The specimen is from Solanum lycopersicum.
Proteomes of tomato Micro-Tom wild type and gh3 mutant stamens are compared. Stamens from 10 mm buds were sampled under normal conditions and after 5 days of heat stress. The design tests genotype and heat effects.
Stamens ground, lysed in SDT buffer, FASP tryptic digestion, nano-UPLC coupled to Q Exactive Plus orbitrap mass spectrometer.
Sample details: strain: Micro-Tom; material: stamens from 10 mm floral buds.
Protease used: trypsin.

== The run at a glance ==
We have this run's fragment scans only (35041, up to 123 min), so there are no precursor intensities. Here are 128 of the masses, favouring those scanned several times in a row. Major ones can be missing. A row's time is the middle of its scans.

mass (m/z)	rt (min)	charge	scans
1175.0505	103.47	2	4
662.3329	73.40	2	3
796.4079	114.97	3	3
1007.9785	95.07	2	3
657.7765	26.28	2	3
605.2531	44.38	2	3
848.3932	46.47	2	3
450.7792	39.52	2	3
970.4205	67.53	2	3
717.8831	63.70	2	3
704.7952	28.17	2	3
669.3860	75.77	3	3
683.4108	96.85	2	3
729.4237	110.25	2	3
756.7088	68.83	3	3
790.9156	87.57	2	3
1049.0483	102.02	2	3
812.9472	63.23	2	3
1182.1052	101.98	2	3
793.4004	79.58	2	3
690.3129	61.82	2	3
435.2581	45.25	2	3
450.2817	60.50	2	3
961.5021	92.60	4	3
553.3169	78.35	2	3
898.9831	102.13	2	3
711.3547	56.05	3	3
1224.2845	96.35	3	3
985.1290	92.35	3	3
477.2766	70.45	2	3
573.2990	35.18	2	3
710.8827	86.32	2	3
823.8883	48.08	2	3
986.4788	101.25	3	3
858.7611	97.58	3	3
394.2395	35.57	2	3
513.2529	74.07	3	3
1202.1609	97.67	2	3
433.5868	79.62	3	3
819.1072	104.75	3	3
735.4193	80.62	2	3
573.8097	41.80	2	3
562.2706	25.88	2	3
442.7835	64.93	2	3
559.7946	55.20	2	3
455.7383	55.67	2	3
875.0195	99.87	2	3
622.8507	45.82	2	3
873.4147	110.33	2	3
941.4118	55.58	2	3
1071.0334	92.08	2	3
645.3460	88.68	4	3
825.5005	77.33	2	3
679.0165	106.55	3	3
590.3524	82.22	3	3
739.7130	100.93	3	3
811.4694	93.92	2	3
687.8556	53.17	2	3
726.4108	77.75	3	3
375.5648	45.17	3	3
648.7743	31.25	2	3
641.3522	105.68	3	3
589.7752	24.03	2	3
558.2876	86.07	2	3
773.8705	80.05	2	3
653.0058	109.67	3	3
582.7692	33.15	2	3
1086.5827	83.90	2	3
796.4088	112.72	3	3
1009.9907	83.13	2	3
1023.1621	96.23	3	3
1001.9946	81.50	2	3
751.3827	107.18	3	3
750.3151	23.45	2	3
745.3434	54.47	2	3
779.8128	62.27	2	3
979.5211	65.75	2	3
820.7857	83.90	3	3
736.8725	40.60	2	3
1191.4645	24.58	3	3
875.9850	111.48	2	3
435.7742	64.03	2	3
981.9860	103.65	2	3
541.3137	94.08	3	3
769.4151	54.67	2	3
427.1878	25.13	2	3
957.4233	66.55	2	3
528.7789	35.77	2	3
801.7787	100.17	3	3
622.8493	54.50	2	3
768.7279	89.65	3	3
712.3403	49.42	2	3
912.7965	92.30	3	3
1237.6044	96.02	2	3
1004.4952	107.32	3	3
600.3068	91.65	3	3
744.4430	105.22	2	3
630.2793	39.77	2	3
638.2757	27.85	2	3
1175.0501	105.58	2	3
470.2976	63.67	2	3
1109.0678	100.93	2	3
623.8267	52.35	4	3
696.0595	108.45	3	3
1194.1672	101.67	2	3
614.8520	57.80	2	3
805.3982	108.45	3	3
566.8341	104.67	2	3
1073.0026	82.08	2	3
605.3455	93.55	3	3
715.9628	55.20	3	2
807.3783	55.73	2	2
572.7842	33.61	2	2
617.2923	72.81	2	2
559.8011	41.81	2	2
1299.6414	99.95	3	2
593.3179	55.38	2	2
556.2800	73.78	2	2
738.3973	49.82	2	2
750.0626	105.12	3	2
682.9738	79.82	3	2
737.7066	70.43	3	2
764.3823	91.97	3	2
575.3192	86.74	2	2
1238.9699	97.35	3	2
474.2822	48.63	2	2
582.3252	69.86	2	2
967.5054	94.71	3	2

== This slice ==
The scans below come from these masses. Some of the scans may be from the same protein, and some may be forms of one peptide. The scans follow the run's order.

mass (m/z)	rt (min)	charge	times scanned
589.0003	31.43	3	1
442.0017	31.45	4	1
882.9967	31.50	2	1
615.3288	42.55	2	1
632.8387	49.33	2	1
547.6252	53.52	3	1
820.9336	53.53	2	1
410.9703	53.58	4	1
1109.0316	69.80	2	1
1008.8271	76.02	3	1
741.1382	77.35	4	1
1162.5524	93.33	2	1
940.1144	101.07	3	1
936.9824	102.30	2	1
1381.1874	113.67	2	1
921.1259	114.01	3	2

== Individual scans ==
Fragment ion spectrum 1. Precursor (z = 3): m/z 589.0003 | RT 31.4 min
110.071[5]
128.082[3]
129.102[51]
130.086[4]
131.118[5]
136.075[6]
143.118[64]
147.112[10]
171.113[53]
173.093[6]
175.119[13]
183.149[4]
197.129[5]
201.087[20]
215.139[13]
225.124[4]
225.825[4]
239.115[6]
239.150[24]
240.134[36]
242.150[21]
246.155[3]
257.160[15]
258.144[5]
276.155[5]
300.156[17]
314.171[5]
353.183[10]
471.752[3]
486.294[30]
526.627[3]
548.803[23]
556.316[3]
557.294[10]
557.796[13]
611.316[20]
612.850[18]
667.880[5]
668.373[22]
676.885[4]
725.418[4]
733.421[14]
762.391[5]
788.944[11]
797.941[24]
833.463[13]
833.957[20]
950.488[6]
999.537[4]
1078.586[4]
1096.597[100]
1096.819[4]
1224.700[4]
First choice: VAEIQKPGAEQKPLEK (prob. 99%)
From: Succinate dehydrogenase [ubiquinone] flavoprotein subunit, mitochondrial (LOC101256641, A0A3Q7F7G5)
Peaks accounted for: 129.102 y1-H2O | 130.086 y1-NH3 | 143.118 a2 | 147.112 y1 | 171.113 b2 | 173.093 int(AE-CO) | 201.087 int(AE) | 242.150 int(IQ) | 257.160 int(QK) | 258.144 y2-H2O | 276.155 y2 | 300.156 b3 | 314.171 int(AEI) | 486.294 y4 | 548.803 y10^2 | 611.316 int(PGAEQK) | 612.850 y11^2 | 667.880 y12-H2O^2 | 668.373 y12-NH3^2 | 676.885 y12^2 | 725.418 y6-NH3 | 733.421 y13^2 | 788.944 y14-H2O^2 | 797.941 y14^2 | 833.463 y15^2 | 999.537 y9 | 1078.586 y10-H2O | 1096.597 y10 | 1224.700 y11

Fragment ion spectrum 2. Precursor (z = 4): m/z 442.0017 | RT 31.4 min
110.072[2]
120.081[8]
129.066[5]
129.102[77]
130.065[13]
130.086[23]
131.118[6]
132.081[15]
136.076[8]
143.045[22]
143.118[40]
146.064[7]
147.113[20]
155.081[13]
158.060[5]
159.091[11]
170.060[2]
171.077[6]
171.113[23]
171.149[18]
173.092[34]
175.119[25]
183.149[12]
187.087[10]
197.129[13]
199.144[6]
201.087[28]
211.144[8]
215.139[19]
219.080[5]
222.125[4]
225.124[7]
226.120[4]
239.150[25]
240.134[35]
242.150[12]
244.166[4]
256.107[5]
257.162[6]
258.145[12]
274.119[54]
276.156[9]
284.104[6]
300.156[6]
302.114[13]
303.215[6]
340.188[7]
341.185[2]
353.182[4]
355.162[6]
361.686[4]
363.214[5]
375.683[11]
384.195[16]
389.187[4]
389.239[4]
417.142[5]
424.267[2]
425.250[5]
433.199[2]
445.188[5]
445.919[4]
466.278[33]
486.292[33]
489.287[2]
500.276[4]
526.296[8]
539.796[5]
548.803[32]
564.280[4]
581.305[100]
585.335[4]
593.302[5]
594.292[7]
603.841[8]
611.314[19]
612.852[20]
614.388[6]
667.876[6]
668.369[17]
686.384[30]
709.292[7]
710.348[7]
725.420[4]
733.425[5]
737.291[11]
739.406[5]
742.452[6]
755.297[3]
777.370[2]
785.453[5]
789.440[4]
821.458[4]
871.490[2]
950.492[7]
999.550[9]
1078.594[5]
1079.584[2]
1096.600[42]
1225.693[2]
Same neutral mass as scan 1, at another charge and at about the same time. Shared peaks include scan 1's y1, y2, y4, y9, y10, y10^2, y11^2 and y13^2.
First choice: VAEIQKPGAEQKPLEK (prob. 99%)
From: Succinate dehydrogenase [ubiquinone] flavoprotein subunit, mitochondrial (LOC101256641, A0A3Q7F7G5)
Peaks accounted for: 129.102 y1-H2O | 130.086 y1-NH3 | 143.118 a2 | 147.113 y1 | 171.113 b2 | 226.120 int(PGA) | 258.145 y2-H2O | 276.156 y2 | 300.156 b3 | 340.188 int(PLE) | 355.162 int(PGAE) | 363.214 y6-NH3^2 | 389.239 y3 | 486.292 y4 | 489.287 y13^3 | 500.276 y9^2 | 539.796 y10-H2O^2 | 548.803 y10^2 | 603.841 y11-H2O^2 | 611.314 int(PGAEQK) | 612.852 y11^2 | 614.388 y5 | 667.876 y12-H2O^2 | 668.369 y12-NH3^2 | 725.420 y6-NH3 | 733.425 y13^2 | 742.452 y6 | 789.440 y14-NH3^2 | 871.490 y7 | 999.550 y9 | 1078.594 y10-H2O | 1079.584 y10-NH3 | 1096.600 y10

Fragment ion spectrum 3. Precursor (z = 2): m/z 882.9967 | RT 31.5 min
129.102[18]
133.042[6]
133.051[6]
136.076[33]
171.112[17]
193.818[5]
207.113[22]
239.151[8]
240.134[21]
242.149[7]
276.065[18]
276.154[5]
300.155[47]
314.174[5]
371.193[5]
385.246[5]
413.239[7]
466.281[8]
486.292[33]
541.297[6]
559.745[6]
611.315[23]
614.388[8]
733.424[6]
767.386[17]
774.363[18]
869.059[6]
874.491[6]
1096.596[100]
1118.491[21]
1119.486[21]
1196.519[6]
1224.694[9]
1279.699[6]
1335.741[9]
Same neutral mass as scan 1, in a different charge state and at about the same time. Recurring here: scan 1's b2, b3, y2, y4, y10, y11 and y13^2.
First choice: VAEIQKPGAEQKPLEK (prob. 99%)
From: Succinate dehydrogenase [ubiquinone] flavoprotein subunit, mitochondrial (LOC101256641, A0A3Q7F7G5)
Peaks accounted for: 129.102 y1-H2O | 171.112 b2 | 242.149 int(IQ) | 276.154 y2 | 300.155 b3 | 371.193 int(EIQ) | 385.246 a4 | 413.239 b4 | 486.292 y4 | 541.297 b5 | 611.315 int(PGAEQK) | 614.388 y5 | 733.424 y13^2 | 1096.596 y10 | 1224.694 y11 | 1279.699 b12

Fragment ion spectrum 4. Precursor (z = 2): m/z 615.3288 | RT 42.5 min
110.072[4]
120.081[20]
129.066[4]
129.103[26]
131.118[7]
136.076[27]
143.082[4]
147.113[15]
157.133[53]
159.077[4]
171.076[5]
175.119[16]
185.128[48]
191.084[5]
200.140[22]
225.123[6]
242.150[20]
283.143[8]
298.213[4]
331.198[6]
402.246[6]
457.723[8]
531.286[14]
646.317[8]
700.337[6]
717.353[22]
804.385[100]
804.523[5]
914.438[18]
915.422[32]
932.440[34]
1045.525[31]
First choice: AILQSADEQVR (prob. 99%)
From: Hexosyltransferase (LOC101250168, A0A3Q7IDM1)
Peaks accounted for: 157.133 a2 | 159.077 int(SA) | 175.119 y1 | 185.128 b2 | 242.150 int(LQ) | 298.213 b3 | 402.246 y3 | 457.723 y8-H2O^2 | 531.286 y4 | 646.317 y5 | 717.353 y6 | 804.385 y7 | 914.438 y8-H2O | 915.422 y8-NH3 | 932.440 y8 | 1045.525 y9

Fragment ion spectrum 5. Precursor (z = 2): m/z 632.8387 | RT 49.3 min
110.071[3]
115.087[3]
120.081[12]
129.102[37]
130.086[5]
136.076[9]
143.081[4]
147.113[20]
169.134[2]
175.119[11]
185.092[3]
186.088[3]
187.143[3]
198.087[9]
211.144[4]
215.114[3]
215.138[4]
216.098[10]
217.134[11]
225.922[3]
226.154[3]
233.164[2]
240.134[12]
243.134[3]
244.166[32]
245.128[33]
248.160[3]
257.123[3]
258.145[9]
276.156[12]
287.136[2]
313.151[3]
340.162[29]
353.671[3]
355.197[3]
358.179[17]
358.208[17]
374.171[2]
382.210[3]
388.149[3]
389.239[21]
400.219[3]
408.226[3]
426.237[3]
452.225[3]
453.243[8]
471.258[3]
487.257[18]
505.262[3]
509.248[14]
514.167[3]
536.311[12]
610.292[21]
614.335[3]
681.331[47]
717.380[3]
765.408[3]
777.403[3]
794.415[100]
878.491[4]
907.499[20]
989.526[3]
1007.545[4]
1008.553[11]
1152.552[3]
First choice: AANTILATGGYGR (prob. 99%)
From: Succinate dehydrogenase [ubiquinone] flavoprotein subunit, mitochondrial (LOC101256641, A0A3Q7F7G5)
Peaks accounted for: 115.087 a2 | 136.076 immonium Y | 143.081 b2 | 175.119 y1 | 186.088 int(AN) | 187.143 int(TI-CO) | 198.087 int(NT-H2O) | 215.114 y2-NH3 | 215.138 int(TI) | 216.098 int(NT) | 257.123 b3 | 287.136 int(ANT) | 340.162 b4-H2O | 400.219 int(ANTI) | 452.225 y4 | 453.243 b5-H2O | 471.258 b5 | 509.248 y5 | 610.292 y6 | 681.331 y7 | 794.415 y8 | 907.499 y9 | 1008.553 y10

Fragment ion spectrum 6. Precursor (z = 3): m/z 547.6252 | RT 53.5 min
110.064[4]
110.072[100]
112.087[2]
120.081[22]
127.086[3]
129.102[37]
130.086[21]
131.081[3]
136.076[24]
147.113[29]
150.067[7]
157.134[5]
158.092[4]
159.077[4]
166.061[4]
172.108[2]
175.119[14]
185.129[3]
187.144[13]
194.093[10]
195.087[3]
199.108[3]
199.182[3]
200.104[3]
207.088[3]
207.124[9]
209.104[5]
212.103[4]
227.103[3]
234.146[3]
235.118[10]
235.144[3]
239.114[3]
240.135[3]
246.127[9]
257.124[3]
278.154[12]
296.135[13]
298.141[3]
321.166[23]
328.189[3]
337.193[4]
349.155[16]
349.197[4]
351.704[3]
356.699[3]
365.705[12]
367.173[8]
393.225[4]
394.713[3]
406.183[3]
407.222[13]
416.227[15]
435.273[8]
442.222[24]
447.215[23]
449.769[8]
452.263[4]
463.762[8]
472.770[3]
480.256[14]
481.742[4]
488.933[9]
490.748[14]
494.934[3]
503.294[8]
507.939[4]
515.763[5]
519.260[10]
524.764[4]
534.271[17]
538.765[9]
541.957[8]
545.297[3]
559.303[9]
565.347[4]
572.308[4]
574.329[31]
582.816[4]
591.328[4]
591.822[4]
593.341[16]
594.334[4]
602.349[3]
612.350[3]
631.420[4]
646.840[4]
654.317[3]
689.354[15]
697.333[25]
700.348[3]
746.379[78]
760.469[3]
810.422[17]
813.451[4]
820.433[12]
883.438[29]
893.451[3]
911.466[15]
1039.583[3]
First choice: TGHALLHTLYGQAMK (prob. 99%)
From: Succinate dehydrogenase [ubiquinone] flavoprotein subunit, mitochondrial (LOC101256641, A0A3Q7F7G5)
Peaks accounted for: 110.072 immonium H | 129.102 y1-H2O | 130.086 y1-NH3 | 131.081 a2 | 136.076 immonium Y | 147.113 y1 | 157.134 int(AL-CO) | 159.077 b2 | 172.108 int(QA-CO) | 185.129 int(AL) | 195.087 int(GH) | 200.104 int(QA) | 209.104 int(HA) | 239.114 int(HT) | 257.124 int(GQA) | 278.154 y2 | 296.135 b3 | 356.699 b7-H2O^2 | 365.705 b7^2 | 367.173 b4 | 407.222 b8-H2O^2 | 416.227 b8^2 | 435.273 int(HALL) | 452.263 a5 | 463.762 b9-H2O^2 | 472.770 b9^2 | 480.256 b5 | 494.934 y13^3 | 515.763 y9-H2O^2 | 524.764 y9^2 | 534.271 y5 | 545.297 b10-H2O^2 | 565.347 a6 | 572.308 y10-H2O^2 | 582.816 b11^2 | 593.341 b6 | 646.840 b12^2 | 697.333 y6 | 810.422 y7 | 893.451 y8-H2O | 911.466 y8

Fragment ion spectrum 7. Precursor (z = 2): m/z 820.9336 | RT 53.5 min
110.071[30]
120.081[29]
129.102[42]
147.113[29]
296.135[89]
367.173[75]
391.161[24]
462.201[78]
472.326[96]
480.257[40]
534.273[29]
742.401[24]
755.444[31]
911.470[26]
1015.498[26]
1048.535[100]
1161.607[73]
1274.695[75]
Same neutral mass as scan 6, at another charge and at about the same time. The peaks in common include that scan's b3, b4, b5, y1, y5 and y8.
First choice: TGHALLHTLYGQAMK (prob. 99%)
From: Succinate dehydrogenase [ubiquinone] flavoprotein subunit, mitochondrial (LOC101256641, A0A3Q7F7G5)
Peaks accounted for: 110.071 immonium H | 129.102 y1-H2O | 147.113 y1 | 296.135 b3 | 367.173 b4 | 480.257 b5 | 534.273 y5 | 911.470 y8 | 1048.535 y9 | 1161.607 y10 | 1274.695 y11

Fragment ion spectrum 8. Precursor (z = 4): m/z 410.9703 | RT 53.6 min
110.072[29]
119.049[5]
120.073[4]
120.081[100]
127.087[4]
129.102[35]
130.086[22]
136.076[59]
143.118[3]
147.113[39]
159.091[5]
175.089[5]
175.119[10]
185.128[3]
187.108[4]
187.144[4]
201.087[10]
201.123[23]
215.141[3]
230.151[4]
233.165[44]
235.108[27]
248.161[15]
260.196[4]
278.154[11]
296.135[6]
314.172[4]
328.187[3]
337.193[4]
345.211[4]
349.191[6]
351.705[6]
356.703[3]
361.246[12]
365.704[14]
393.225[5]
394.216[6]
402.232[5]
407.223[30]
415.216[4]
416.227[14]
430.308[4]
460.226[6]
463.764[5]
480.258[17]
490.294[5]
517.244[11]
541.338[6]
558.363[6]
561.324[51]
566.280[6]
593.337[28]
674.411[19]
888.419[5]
Same neutral mass as scan 7, in a different charge state and at about the same time. Shared peaks include scan 7's b3, b5 and y1.
First choice: TGHALLHTLYGQAMK (prob. 99%)
From: Succinate dehydrogenase [ubiquinone] flavoprotein subunit, mitochondrial (LOC101256641, A0A3Q7F7G5)
Peaks accounted for: 110.072 immonium H | 129.102 y1-H2O | 130.086 y1-NH3 | 136.076 immonium Y | 147.113 y1 | 278.154 y2 | 296.135 b3 | 349.191 y3 | 365.704 b7^2 | 407.223 b8-H2O^2 | 416.227 b8^2 | 460.226 y4-NH3 | 463.764 b9-H2O^2 | 480.258 b5 | 517.244 y5-NH3 | 593.337 b6

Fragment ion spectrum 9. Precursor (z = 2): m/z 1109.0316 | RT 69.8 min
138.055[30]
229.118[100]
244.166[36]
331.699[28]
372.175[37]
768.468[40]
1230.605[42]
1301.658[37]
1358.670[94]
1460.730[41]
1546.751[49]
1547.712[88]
First choice: VEIEEASTGADEMSPLLSNPK (prob. 90%)
From: Uncharacterized protein (LOC101258553, A0A3Q7G7G0)
Peaks accounted for: 229.118 b2 | 244.166 y2 | 768.468 y7 | 1230.605 y11 | 1301.658 y12 | 1358.670 y13 | 1546.751 y15

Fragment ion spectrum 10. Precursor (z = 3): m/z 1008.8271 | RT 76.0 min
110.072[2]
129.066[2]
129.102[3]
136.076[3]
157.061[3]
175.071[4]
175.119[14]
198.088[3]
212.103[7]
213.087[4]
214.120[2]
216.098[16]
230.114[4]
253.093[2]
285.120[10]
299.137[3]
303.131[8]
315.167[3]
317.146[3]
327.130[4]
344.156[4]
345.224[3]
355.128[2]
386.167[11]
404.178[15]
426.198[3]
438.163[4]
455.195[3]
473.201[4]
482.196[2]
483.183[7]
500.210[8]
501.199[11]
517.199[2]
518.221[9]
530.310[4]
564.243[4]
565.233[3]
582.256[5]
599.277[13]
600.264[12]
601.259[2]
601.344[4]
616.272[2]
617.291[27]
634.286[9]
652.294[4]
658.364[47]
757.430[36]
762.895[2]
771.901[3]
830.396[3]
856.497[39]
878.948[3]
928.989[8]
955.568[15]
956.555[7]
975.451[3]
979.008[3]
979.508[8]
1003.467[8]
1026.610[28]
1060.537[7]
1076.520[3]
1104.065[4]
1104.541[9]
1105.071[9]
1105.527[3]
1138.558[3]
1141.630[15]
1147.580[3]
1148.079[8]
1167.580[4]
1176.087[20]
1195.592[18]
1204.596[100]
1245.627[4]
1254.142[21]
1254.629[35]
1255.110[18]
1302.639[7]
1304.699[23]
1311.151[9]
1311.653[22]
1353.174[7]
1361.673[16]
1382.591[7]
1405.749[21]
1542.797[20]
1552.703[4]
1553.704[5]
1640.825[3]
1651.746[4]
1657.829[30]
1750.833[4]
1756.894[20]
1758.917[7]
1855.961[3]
First choice: SSQTNVGGSSYTVVDHTYDAVVVGAGGAGLR (prob. 99%)
From: Succinate dehydrogenase [ubiquinone] flavoprotein subunit, mitochondrial (LOC101256641, A0A3Q7F7G5)
Peaks accounted for: 110.072 immonium H | 129.066 int(GA) | 136.076 immonium Y | 157.061 b2-H2O | 175.071 b2 | 175.119 y1 | 198.088 int(SQ-H2O) | 212.103 int(QT-H2O) | 214.120 int(NV) | 216.098 int(SQ) | 230.114 int(QT) | 253.093 int(DH) | 285.120 b3-H2O | 299.137 int(SQT-H2O) | 303.131 b3 | 315.167 int(TNV) | 317.146 int(SQT) | 344.156 int(QTN) | 345.224 y3 | 386.167 b4-H2O | 404.178 b4 | 500.210 b5-H2O | 501.199 b5-NH3 | 518.221 b5 | 530.310 y6 | 599.277 b6-H2O | 600.264 b6-NH3 | 601.344 y7 | 617.291 b6 | 658.364 y8 | 757.430 y9 | 762.895 y16-H2O^2 | 771.901 y16^2 | 856.497 y10 | 878.948 y18^2 | 955.568 y11 | 979.008 y20^2 | 1026.610 y12 | 1060.537 y21^2 | 1104.065 y22^2 | 1138.558 y23-H2O^2 | 1141.630 y13 | 1147.580 y23^2 | 1148.079 y23^2 isotope | 1167.580 y24-NH3^2 | 1176.087 y24^2 | 1195.592 y25-H2O^2 | 1204.596 y25^2 | 1245.627 y26-NH3^2 | 1254.142 y26^2 | 1302.639 y27-NH3^2 | 1304.699 y14 | 1311.151 y27^2 | 1311.653 y27^2 isotope | 1353.174 y28-NH3^2 | 1361.673 y28^2 | 1405.749 y15 | 1542.797 y16 | 1640.825 y17-NH3 | 1657.829 y17 | 1756.894 y18 | 1855.961 y19

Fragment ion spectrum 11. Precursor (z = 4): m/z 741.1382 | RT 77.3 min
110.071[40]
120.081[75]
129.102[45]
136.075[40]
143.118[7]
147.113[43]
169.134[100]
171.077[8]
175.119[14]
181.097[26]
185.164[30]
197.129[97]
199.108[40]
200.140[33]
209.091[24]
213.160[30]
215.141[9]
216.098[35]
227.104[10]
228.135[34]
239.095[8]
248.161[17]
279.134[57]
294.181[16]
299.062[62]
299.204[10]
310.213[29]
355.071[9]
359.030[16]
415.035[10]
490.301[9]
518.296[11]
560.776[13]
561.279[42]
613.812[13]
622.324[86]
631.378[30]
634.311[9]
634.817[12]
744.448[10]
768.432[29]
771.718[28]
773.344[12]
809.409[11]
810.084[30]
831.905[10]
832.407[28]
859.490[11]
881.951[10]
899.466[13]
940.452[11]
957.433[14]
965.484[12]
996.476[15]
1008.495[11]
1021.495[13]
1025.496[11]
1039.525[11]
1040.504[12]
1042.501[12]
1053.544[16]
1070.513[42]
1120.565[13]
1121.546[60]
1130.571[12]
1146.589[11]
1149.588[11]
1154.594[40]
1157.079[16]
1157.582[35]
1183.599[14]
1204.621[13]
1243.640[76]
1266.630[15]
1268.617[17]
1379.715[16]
First choice: EPIPVLPTVHYNMGGIPTNYHGQVVTK (prob. 90%)
From: Succinate dehydrogenase [ubiquinone] flavoprotein subunit, mitochondrial (LOC101256641, A0A3Q7F7G5)
Peaks accounted for: 110.071 immonium H | 129.102 y1-H2O | 136.075 immonium Y | 147.113 y1 | 199.108 a2 | 209.091 b2-H2O | 215.141 y4-NH3^2 | 227.104 b2 | 228.135 int(GGI) | 248.161 y2 | 310.213 int(IPV) | 518.296 b5-H2O | 613.812 y11-NH3^2 | 622.324 y11^2 | 631.378 y6 | 768.432 y7 | 771.718 y21^3 | 809.409 y22^3 | 899.466 b17-H2O^2 | 1008.495 y18^2 | 1146.589 y10 | 1157.079 y21^2 | 1157.582 b21-NH3^2 | 1204.621 y22-H2O^2 | 1243.640 y11

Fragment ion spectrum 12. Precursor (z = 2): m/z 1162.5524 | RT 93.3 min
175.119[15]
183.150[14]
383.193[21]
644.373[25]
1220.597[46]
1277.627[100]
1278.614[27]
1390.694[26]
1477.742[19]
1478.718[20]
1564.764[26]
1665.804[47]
First choice: GPIDEFTSSLGGFEQDQLEVR (prob. 90%)
From: Uncharacterized protein (LOC101258553, A0A3Q7G7G0)
Peaks accounted for: 175.119 y1 | 383.193 b4 | 644.373 y5 | 1220.597 y10 | 1277.627 y11 | 1390.694 y12 | 1477.742 y13 | 1564.764 y14 | 1665.804 y15

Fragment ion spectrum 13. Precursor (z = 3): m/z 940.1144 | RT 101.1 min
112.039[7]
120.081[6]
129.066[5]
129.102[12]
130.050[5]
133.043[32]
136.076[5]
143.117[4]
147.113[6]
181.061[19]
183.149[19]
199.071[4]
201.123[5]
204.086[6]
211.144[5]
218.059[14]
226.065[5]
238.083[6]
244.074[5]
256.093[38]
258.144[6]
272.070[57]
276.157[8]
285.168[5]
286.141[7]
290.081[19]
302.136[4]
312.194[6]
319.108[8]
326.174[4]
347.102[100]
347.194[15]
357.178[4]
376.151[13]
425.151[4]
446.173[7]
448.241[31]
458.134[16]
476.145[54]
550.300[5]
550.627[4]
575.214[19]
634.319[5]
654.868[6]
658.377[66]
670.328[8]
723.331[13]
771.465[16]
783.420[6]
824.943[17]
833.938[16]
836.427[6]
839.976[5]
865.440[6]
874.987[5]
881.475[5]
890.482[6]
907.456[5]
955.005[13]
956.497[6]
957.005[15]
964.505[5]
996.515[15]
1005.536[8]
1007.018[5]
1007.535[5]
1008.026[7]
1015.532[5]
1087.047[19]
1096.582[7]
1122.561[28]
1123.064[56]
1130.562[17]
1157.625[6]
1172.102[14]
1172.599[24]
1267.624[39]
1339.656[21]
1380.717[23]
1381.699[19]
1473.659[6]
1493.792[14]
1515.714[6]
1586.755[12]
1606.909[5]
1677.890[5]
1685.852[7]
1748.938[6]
First choice: (+42.01)-SC(+57.02)GEVAC(+57.02)TYAALLLHDEDIPITAEK (prob. 99%)
From: 60S acidic ribosomal protein P1 (LOC101249479, A0A3Q7E7T6)
Peaks accounted for: 129.102 y1-H2O | 130.050 b1 | 133.043 immonium C(cam) | 136.076 immonium Y | 147.113 y1 | 183.149 int(IP-CO) | 211.144 int(IP) | 218.059 int(C(+57.02)G) | 258.144 y2-H2O | 272.070 b2-H2O | 276.157 y2 | 286.141 int(GEV) | 290.081 b2 | 302.136 int(TAE) | 312.194 int(PIT) | 319.108 a3 | 326.174 int(DIP) | 347.102 b3 | 347.194 y3 | 357.178 int(GEVA) | 425.151 int(C(+57.02)TY) | 446.173 int(C(+57.02)GEV) | 448.241 y4 | 458.134 b4-H2O | 476.145 b4 | 575.214 b5 | 634.319 y11^2 | 658.377 y6 | 771.465 y7 | 874.987 y16^2 | 956.497 y17^2 | 1007.018 y18^2 | 1015.532 y9 | 1087.047 y19^2 | 1122.561 y20^2 | 1123.064 y20^2 isotope | 1130.562 y10 | 1172.102 y21^2 | 1172.599 y21^2 isotope | 1267.624 y11 | 1380.717 y12 | 1493.792 y13 | 1677.890 y15 | 1748.938 y16

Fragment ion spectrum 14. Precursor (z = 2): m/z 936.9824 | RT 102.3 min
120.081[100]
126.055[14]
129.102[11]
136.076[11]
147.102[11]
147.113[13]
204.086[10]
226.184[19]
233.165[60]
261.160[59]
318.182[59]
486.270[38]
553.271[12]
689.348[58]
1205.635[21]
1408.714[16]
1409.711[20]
First choice: unknown

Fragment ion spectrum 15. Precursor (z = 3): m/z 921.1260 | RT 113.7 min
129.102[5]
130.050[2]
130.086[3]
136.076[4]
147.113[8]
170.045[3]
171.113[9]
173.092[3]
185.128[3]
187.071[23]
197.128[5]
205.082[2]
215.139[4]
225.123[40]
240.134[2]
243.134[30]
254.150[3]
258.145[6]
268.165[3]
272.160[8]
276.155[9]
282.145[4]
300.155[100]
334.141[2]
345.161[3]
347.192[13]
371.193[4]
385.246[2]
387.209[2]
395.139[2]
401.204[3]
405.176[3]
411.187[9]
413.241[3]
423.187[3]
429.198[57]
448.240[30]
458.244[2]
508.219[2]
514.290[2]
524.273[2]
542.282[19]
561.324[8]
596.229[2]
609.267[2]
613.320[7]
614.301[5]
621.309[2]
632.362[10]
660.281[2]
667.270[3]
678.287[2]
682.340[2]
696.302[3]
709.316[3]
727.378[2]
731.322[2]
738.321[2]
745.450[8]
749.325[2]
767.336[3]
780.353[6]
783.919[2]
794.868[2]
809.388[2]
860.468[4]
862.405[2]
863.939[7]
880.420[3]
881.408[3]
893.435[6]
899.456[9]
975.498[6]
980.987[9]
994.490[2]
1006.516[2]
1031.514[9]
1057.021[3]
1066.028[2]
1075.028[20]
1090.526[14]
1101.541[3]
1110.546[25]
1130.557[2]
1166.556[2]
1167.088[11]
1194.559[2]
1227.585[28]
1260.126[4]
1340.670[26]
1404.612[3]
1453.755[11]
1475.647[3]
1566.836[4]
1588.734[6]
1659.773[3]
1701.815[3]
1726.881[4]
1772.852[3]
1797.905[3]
First choice: (+42.01)-SLGEIASTYAC(+57.02)LILHDDDIAITAEK (prob. 99%)
From: a variant or close relative of 60S acidic ribosomal protein P1 (LOC101249479, A0A3Q7E7T6)
Peaks accounted for: 129.102 y1-H2O | 130.050 b1 | 130.086 y1-NH3 | 136.076 immonium Y | 147.113 y1 | 171.113 int(LG) | 173.092 int(TA) | 185.128 int(IA) | 187.071 int(GE) | 215.139 a2 | 225.123 b2-H2O | 243.134 b2 | 258.145 y2-H2O | 272.160 a3 | 276.155 y2 | 282.145 b3-H2O | 300.155 b3 | 345.161 int(AC(+57.02)L) | 347.192 y3 | 371.193 int(GEIA) | 395.139 int(YAC(+57.02)) | 401.204 a4 | 411.187 b4-H2O | 413.241 int(LGEI) | 423.187 int(ASTY) | 429.198 b4 | 448.240 y4 | 458.244 int(AC(+57.02)LI) | 508.219 int(YAC(+57.02)L) | 514.290 a5 | 524.273 b5-H2O | 542.282 b5 | 561.324 y5 | 613.320 b6 | 614.301 y11^2 | 632.362 y6 | 682.340 b7-H2O | 727.378 y13^2 | 745.450 y7 | 783.919 y14^2 | 860.468 y8 | 863.939 y15^2 | 899.456 y16^2 | 975.498 y9 | 980.987 y17^2 | 1031.514 y18^2 | 1066.028 y19-H2O^2 | 1075.028 y19^2 | 1090.526 y10 | 1101.541 y20-H2O^2 | 1110.546 y20^2 | 1167.088 y21^2 | 1227.585 y11 | 1260.126 y23^2 | 1340.670 y12 | 1453.755 y13 | 1566.836 y14 | 1726.881 y15 | 1797.905 y16

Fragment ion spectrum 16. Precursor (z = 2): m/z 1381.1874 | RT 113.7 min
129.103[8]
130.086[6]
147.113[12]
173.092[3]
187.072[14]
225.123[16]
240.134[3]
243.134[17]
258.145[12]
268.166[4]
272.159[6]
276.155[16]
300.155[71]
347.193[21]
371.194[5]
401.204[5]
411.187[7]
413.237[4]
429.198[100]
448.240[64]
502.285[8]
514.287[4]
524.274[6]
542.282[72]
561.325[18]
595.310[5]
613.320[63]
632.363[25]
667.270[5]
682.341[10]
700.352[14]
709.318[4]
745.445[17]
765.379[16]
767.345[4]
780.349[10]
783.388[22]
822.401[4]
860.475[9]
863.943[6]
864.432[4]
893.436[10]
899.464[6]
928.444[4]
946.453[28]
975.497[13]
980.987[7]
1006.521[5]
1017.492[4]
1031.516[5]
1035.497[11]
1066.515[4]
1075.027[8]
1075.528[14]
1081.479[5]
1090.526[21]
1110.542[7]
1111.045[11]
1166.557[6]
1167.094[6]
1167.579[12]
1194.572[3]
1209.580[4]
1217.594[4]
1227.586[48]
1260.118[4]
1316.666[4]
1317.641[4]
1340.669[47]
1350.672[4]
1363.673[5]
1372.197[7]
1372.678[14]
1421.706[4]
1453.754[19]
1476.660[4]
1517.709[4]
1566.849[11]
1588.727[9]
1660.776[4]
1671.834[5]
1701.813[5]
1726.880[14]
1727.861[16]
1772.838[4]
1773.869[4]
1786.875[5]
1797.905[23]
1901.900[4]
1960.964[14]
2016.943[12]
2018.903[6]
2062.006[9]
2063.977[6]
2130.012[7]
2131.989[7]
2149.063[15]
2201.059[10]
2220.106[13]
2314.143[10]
The same neutral mass as scan 15, at another charge and at about the same time. Recurring here: that scan's y16, y16^2, y17^2, y18^2, y19^2, y20^2, y21^2 and y23^2.
First choice: (+42.01)-SLGEIASTYAC(+57.02)LILHDDDIAITAEK (prob. 99%)
From: a variant or close relative of 60S acidic ribosomal protein P1 (LOC101249479, A0A3Q7E7T6)
Peaks accounted for: 129.103 y1-H2O | 130.086 y1-NH3 | 147.113 y1 | 173.092 int(TA) | 187.072 int(GE) | 225.123 b2-H2O | 243.134 b2 | 258.145 y2-H2O | 272.159 a3 | 276.155 y2 | 300.155 b3 | 347.193 y3 | 371.194 int(GEIA) | 401.204 a4 | 411.187 b4-H2O | 413.237 int(LGEI) | 429.198 b4 | 448.240 y4 | 514.287 a5 | 524.274 b5-H2O | 542.282 b5 | 561.325 y5 | 595.310 b6-H2O | 613.320 b6 | 632.363 y6 | 682.341 b7-H2O | 700.352 b7 | 745.445 y7 | 783.388 b8-H2O | 860.475 y8 | 863.943 y15^2 | 899.464 y16^2 | 946.453 b9-H2O | 975.497 y9 | 980.987 y17^2 | 1017.492 b10-H2O | 1031.516 y18^2 | 1035.497 b10 | 1066.515 y19-NH3^2 | 1075.027 y19^2 | 1075.528 y19^2 isotope | 1090.526 y10 | 1110.542 y20^2 | 1111.045 y20^2 isotope | 1167.094 y21^2 | 1209.580 y11-H2O | 1227.586 y11 | 1260.118 y23^2 | 1316.666 y24^2 | 1340.669 y12 | 1372.197 precursor-H2O^2 | 1372.678 precursor-NH3^2 | 1421.706 b13 | 1453.754 y13 | 1566.849 y14 | 1671.834 b15 | 1726.880 y15 | 1786.875 b16 | 1797.905 y16 | 1901.900 b17 | 1960.964 y17 | 2016.943 b18 | 2062.006 y18 | 2130.012 b19 | 2149.063 y19 | 2201.059 b20 | 2220.106 y20 | 2314.143 b21

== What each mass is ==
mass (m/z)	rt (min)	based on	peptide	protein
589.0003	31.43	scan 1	VAEIQKPGAEQKPLEK	Succinate dehydrogenase [ubiquinone] flavoprotein subunit, mitochondrial (A0A3Q7F7G5)
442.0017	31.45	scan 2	VAEIQKPGAEQKPLEK	Succinate dehydrogenase [ubiquinone] flavoprotein subunit, mitochondrial (A0A3Q7F7G5)
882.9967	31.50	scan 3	VAEIQKPGAEQKPLEK	Succinate dehydrogenase [ubiquinone] flavoprotein subunit, mitochondrial (A0A3Q7F7G5)
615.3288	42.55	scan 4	AILQSADEQVR	Hexosyltransferase (A0A3Q7IDM1)
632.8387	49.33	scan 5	AANTILATGGYGR	Succinate dehydrogenase [ubiquinone] flavoprotein subunit, mitochondrial (A0A3Q7F7G5)
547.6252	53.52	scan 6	TGHALLHTLYGQAMK	Succinate dehydrogenase [ubiquinone] flavoprotein subunit, mitochondrial (A0A3Q7F7G5)
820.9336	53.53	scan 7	TGHALLHTLYGQAMK	Succinate dehydrogenase [ubiquinone] flavoprotein subunit, mitochondrial (A0A3Q7F7G5)
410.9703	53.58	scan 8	TGHALLHTLYGQAMK	Succinate dehydrogenase [ubiquinone] flavoprotein subunit, mitochondrial (A0A3Q7F7G5)
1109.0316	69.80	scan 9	VEIEEASTGADEMSPLLSNPK	Uncharacterized protein (A0A3Q7G7G0)
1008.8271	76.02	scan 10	SSQTNVGGSSYTVVDHTYDAVVVGAGGAGLR	Succinate dehydrogenase [ubiquinone] flavoprotein subunit, mitochondrial (A0A3Q7F7G5)
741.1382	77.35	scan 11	EPIPVLPTVHYNMGGIPTNYHGQVVTK	Succinate dehydrogenase [ubiquinone] flavoprotein subunit, mitochondrial (A0A3Q7F7G5)
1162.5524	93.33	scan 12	GPIDEFTSSLGGFEQDQLEVR	Uncharacterized protein (A0A3Q7G7G0)
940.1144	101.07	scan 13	(+42.01)-SC(+57.02)GEVAC(+57.02)TYAALLLHDEDIPITAEK	60S acidic ribosomal protein P1 (A0A3Q7E7T6)
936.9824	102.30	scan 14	not assigned	-
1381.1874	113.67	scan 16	(+42.01)-SLGEIASTYAC(+57.02)LILHDDDIAITAEK	a variant or close relative of 60S acidic ribosomal protein P1 (A0A3Q7E7T6)
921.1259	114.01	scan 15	(+42.01)-SLGEIASTYAC(+57.02)LILHDDDIAITAEK	a variant or close relative of 60S acidic ribosomal protein P1 (A0A3Q7E7T6)

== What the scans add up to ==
- Scans 1, 2, 3, 5, 6, 7, 8, 10 and 11: 5 peptides of Succinate dehydrogenase [ubiquinone] flavoprotein subunit, mitochondrial (LOC101256641, A0A3Q7F7G5). These scans cover residues 28-58, 179-193, 233-245, 382-408 and 456-471 of its 629 residues.
- Scans 9 and 12: 2 peptides of Uncharacterized protein (LOC101258553, A0A3Q7G7G0). These scans cover residues 2-22 and 51-71 of its 190 residues.
- Scans 13, 15 and 16: 2 peptides of 60S acidic ribosomal protein P1 (LOC101249479, A0A3Q7E7T6) or of its close relatives.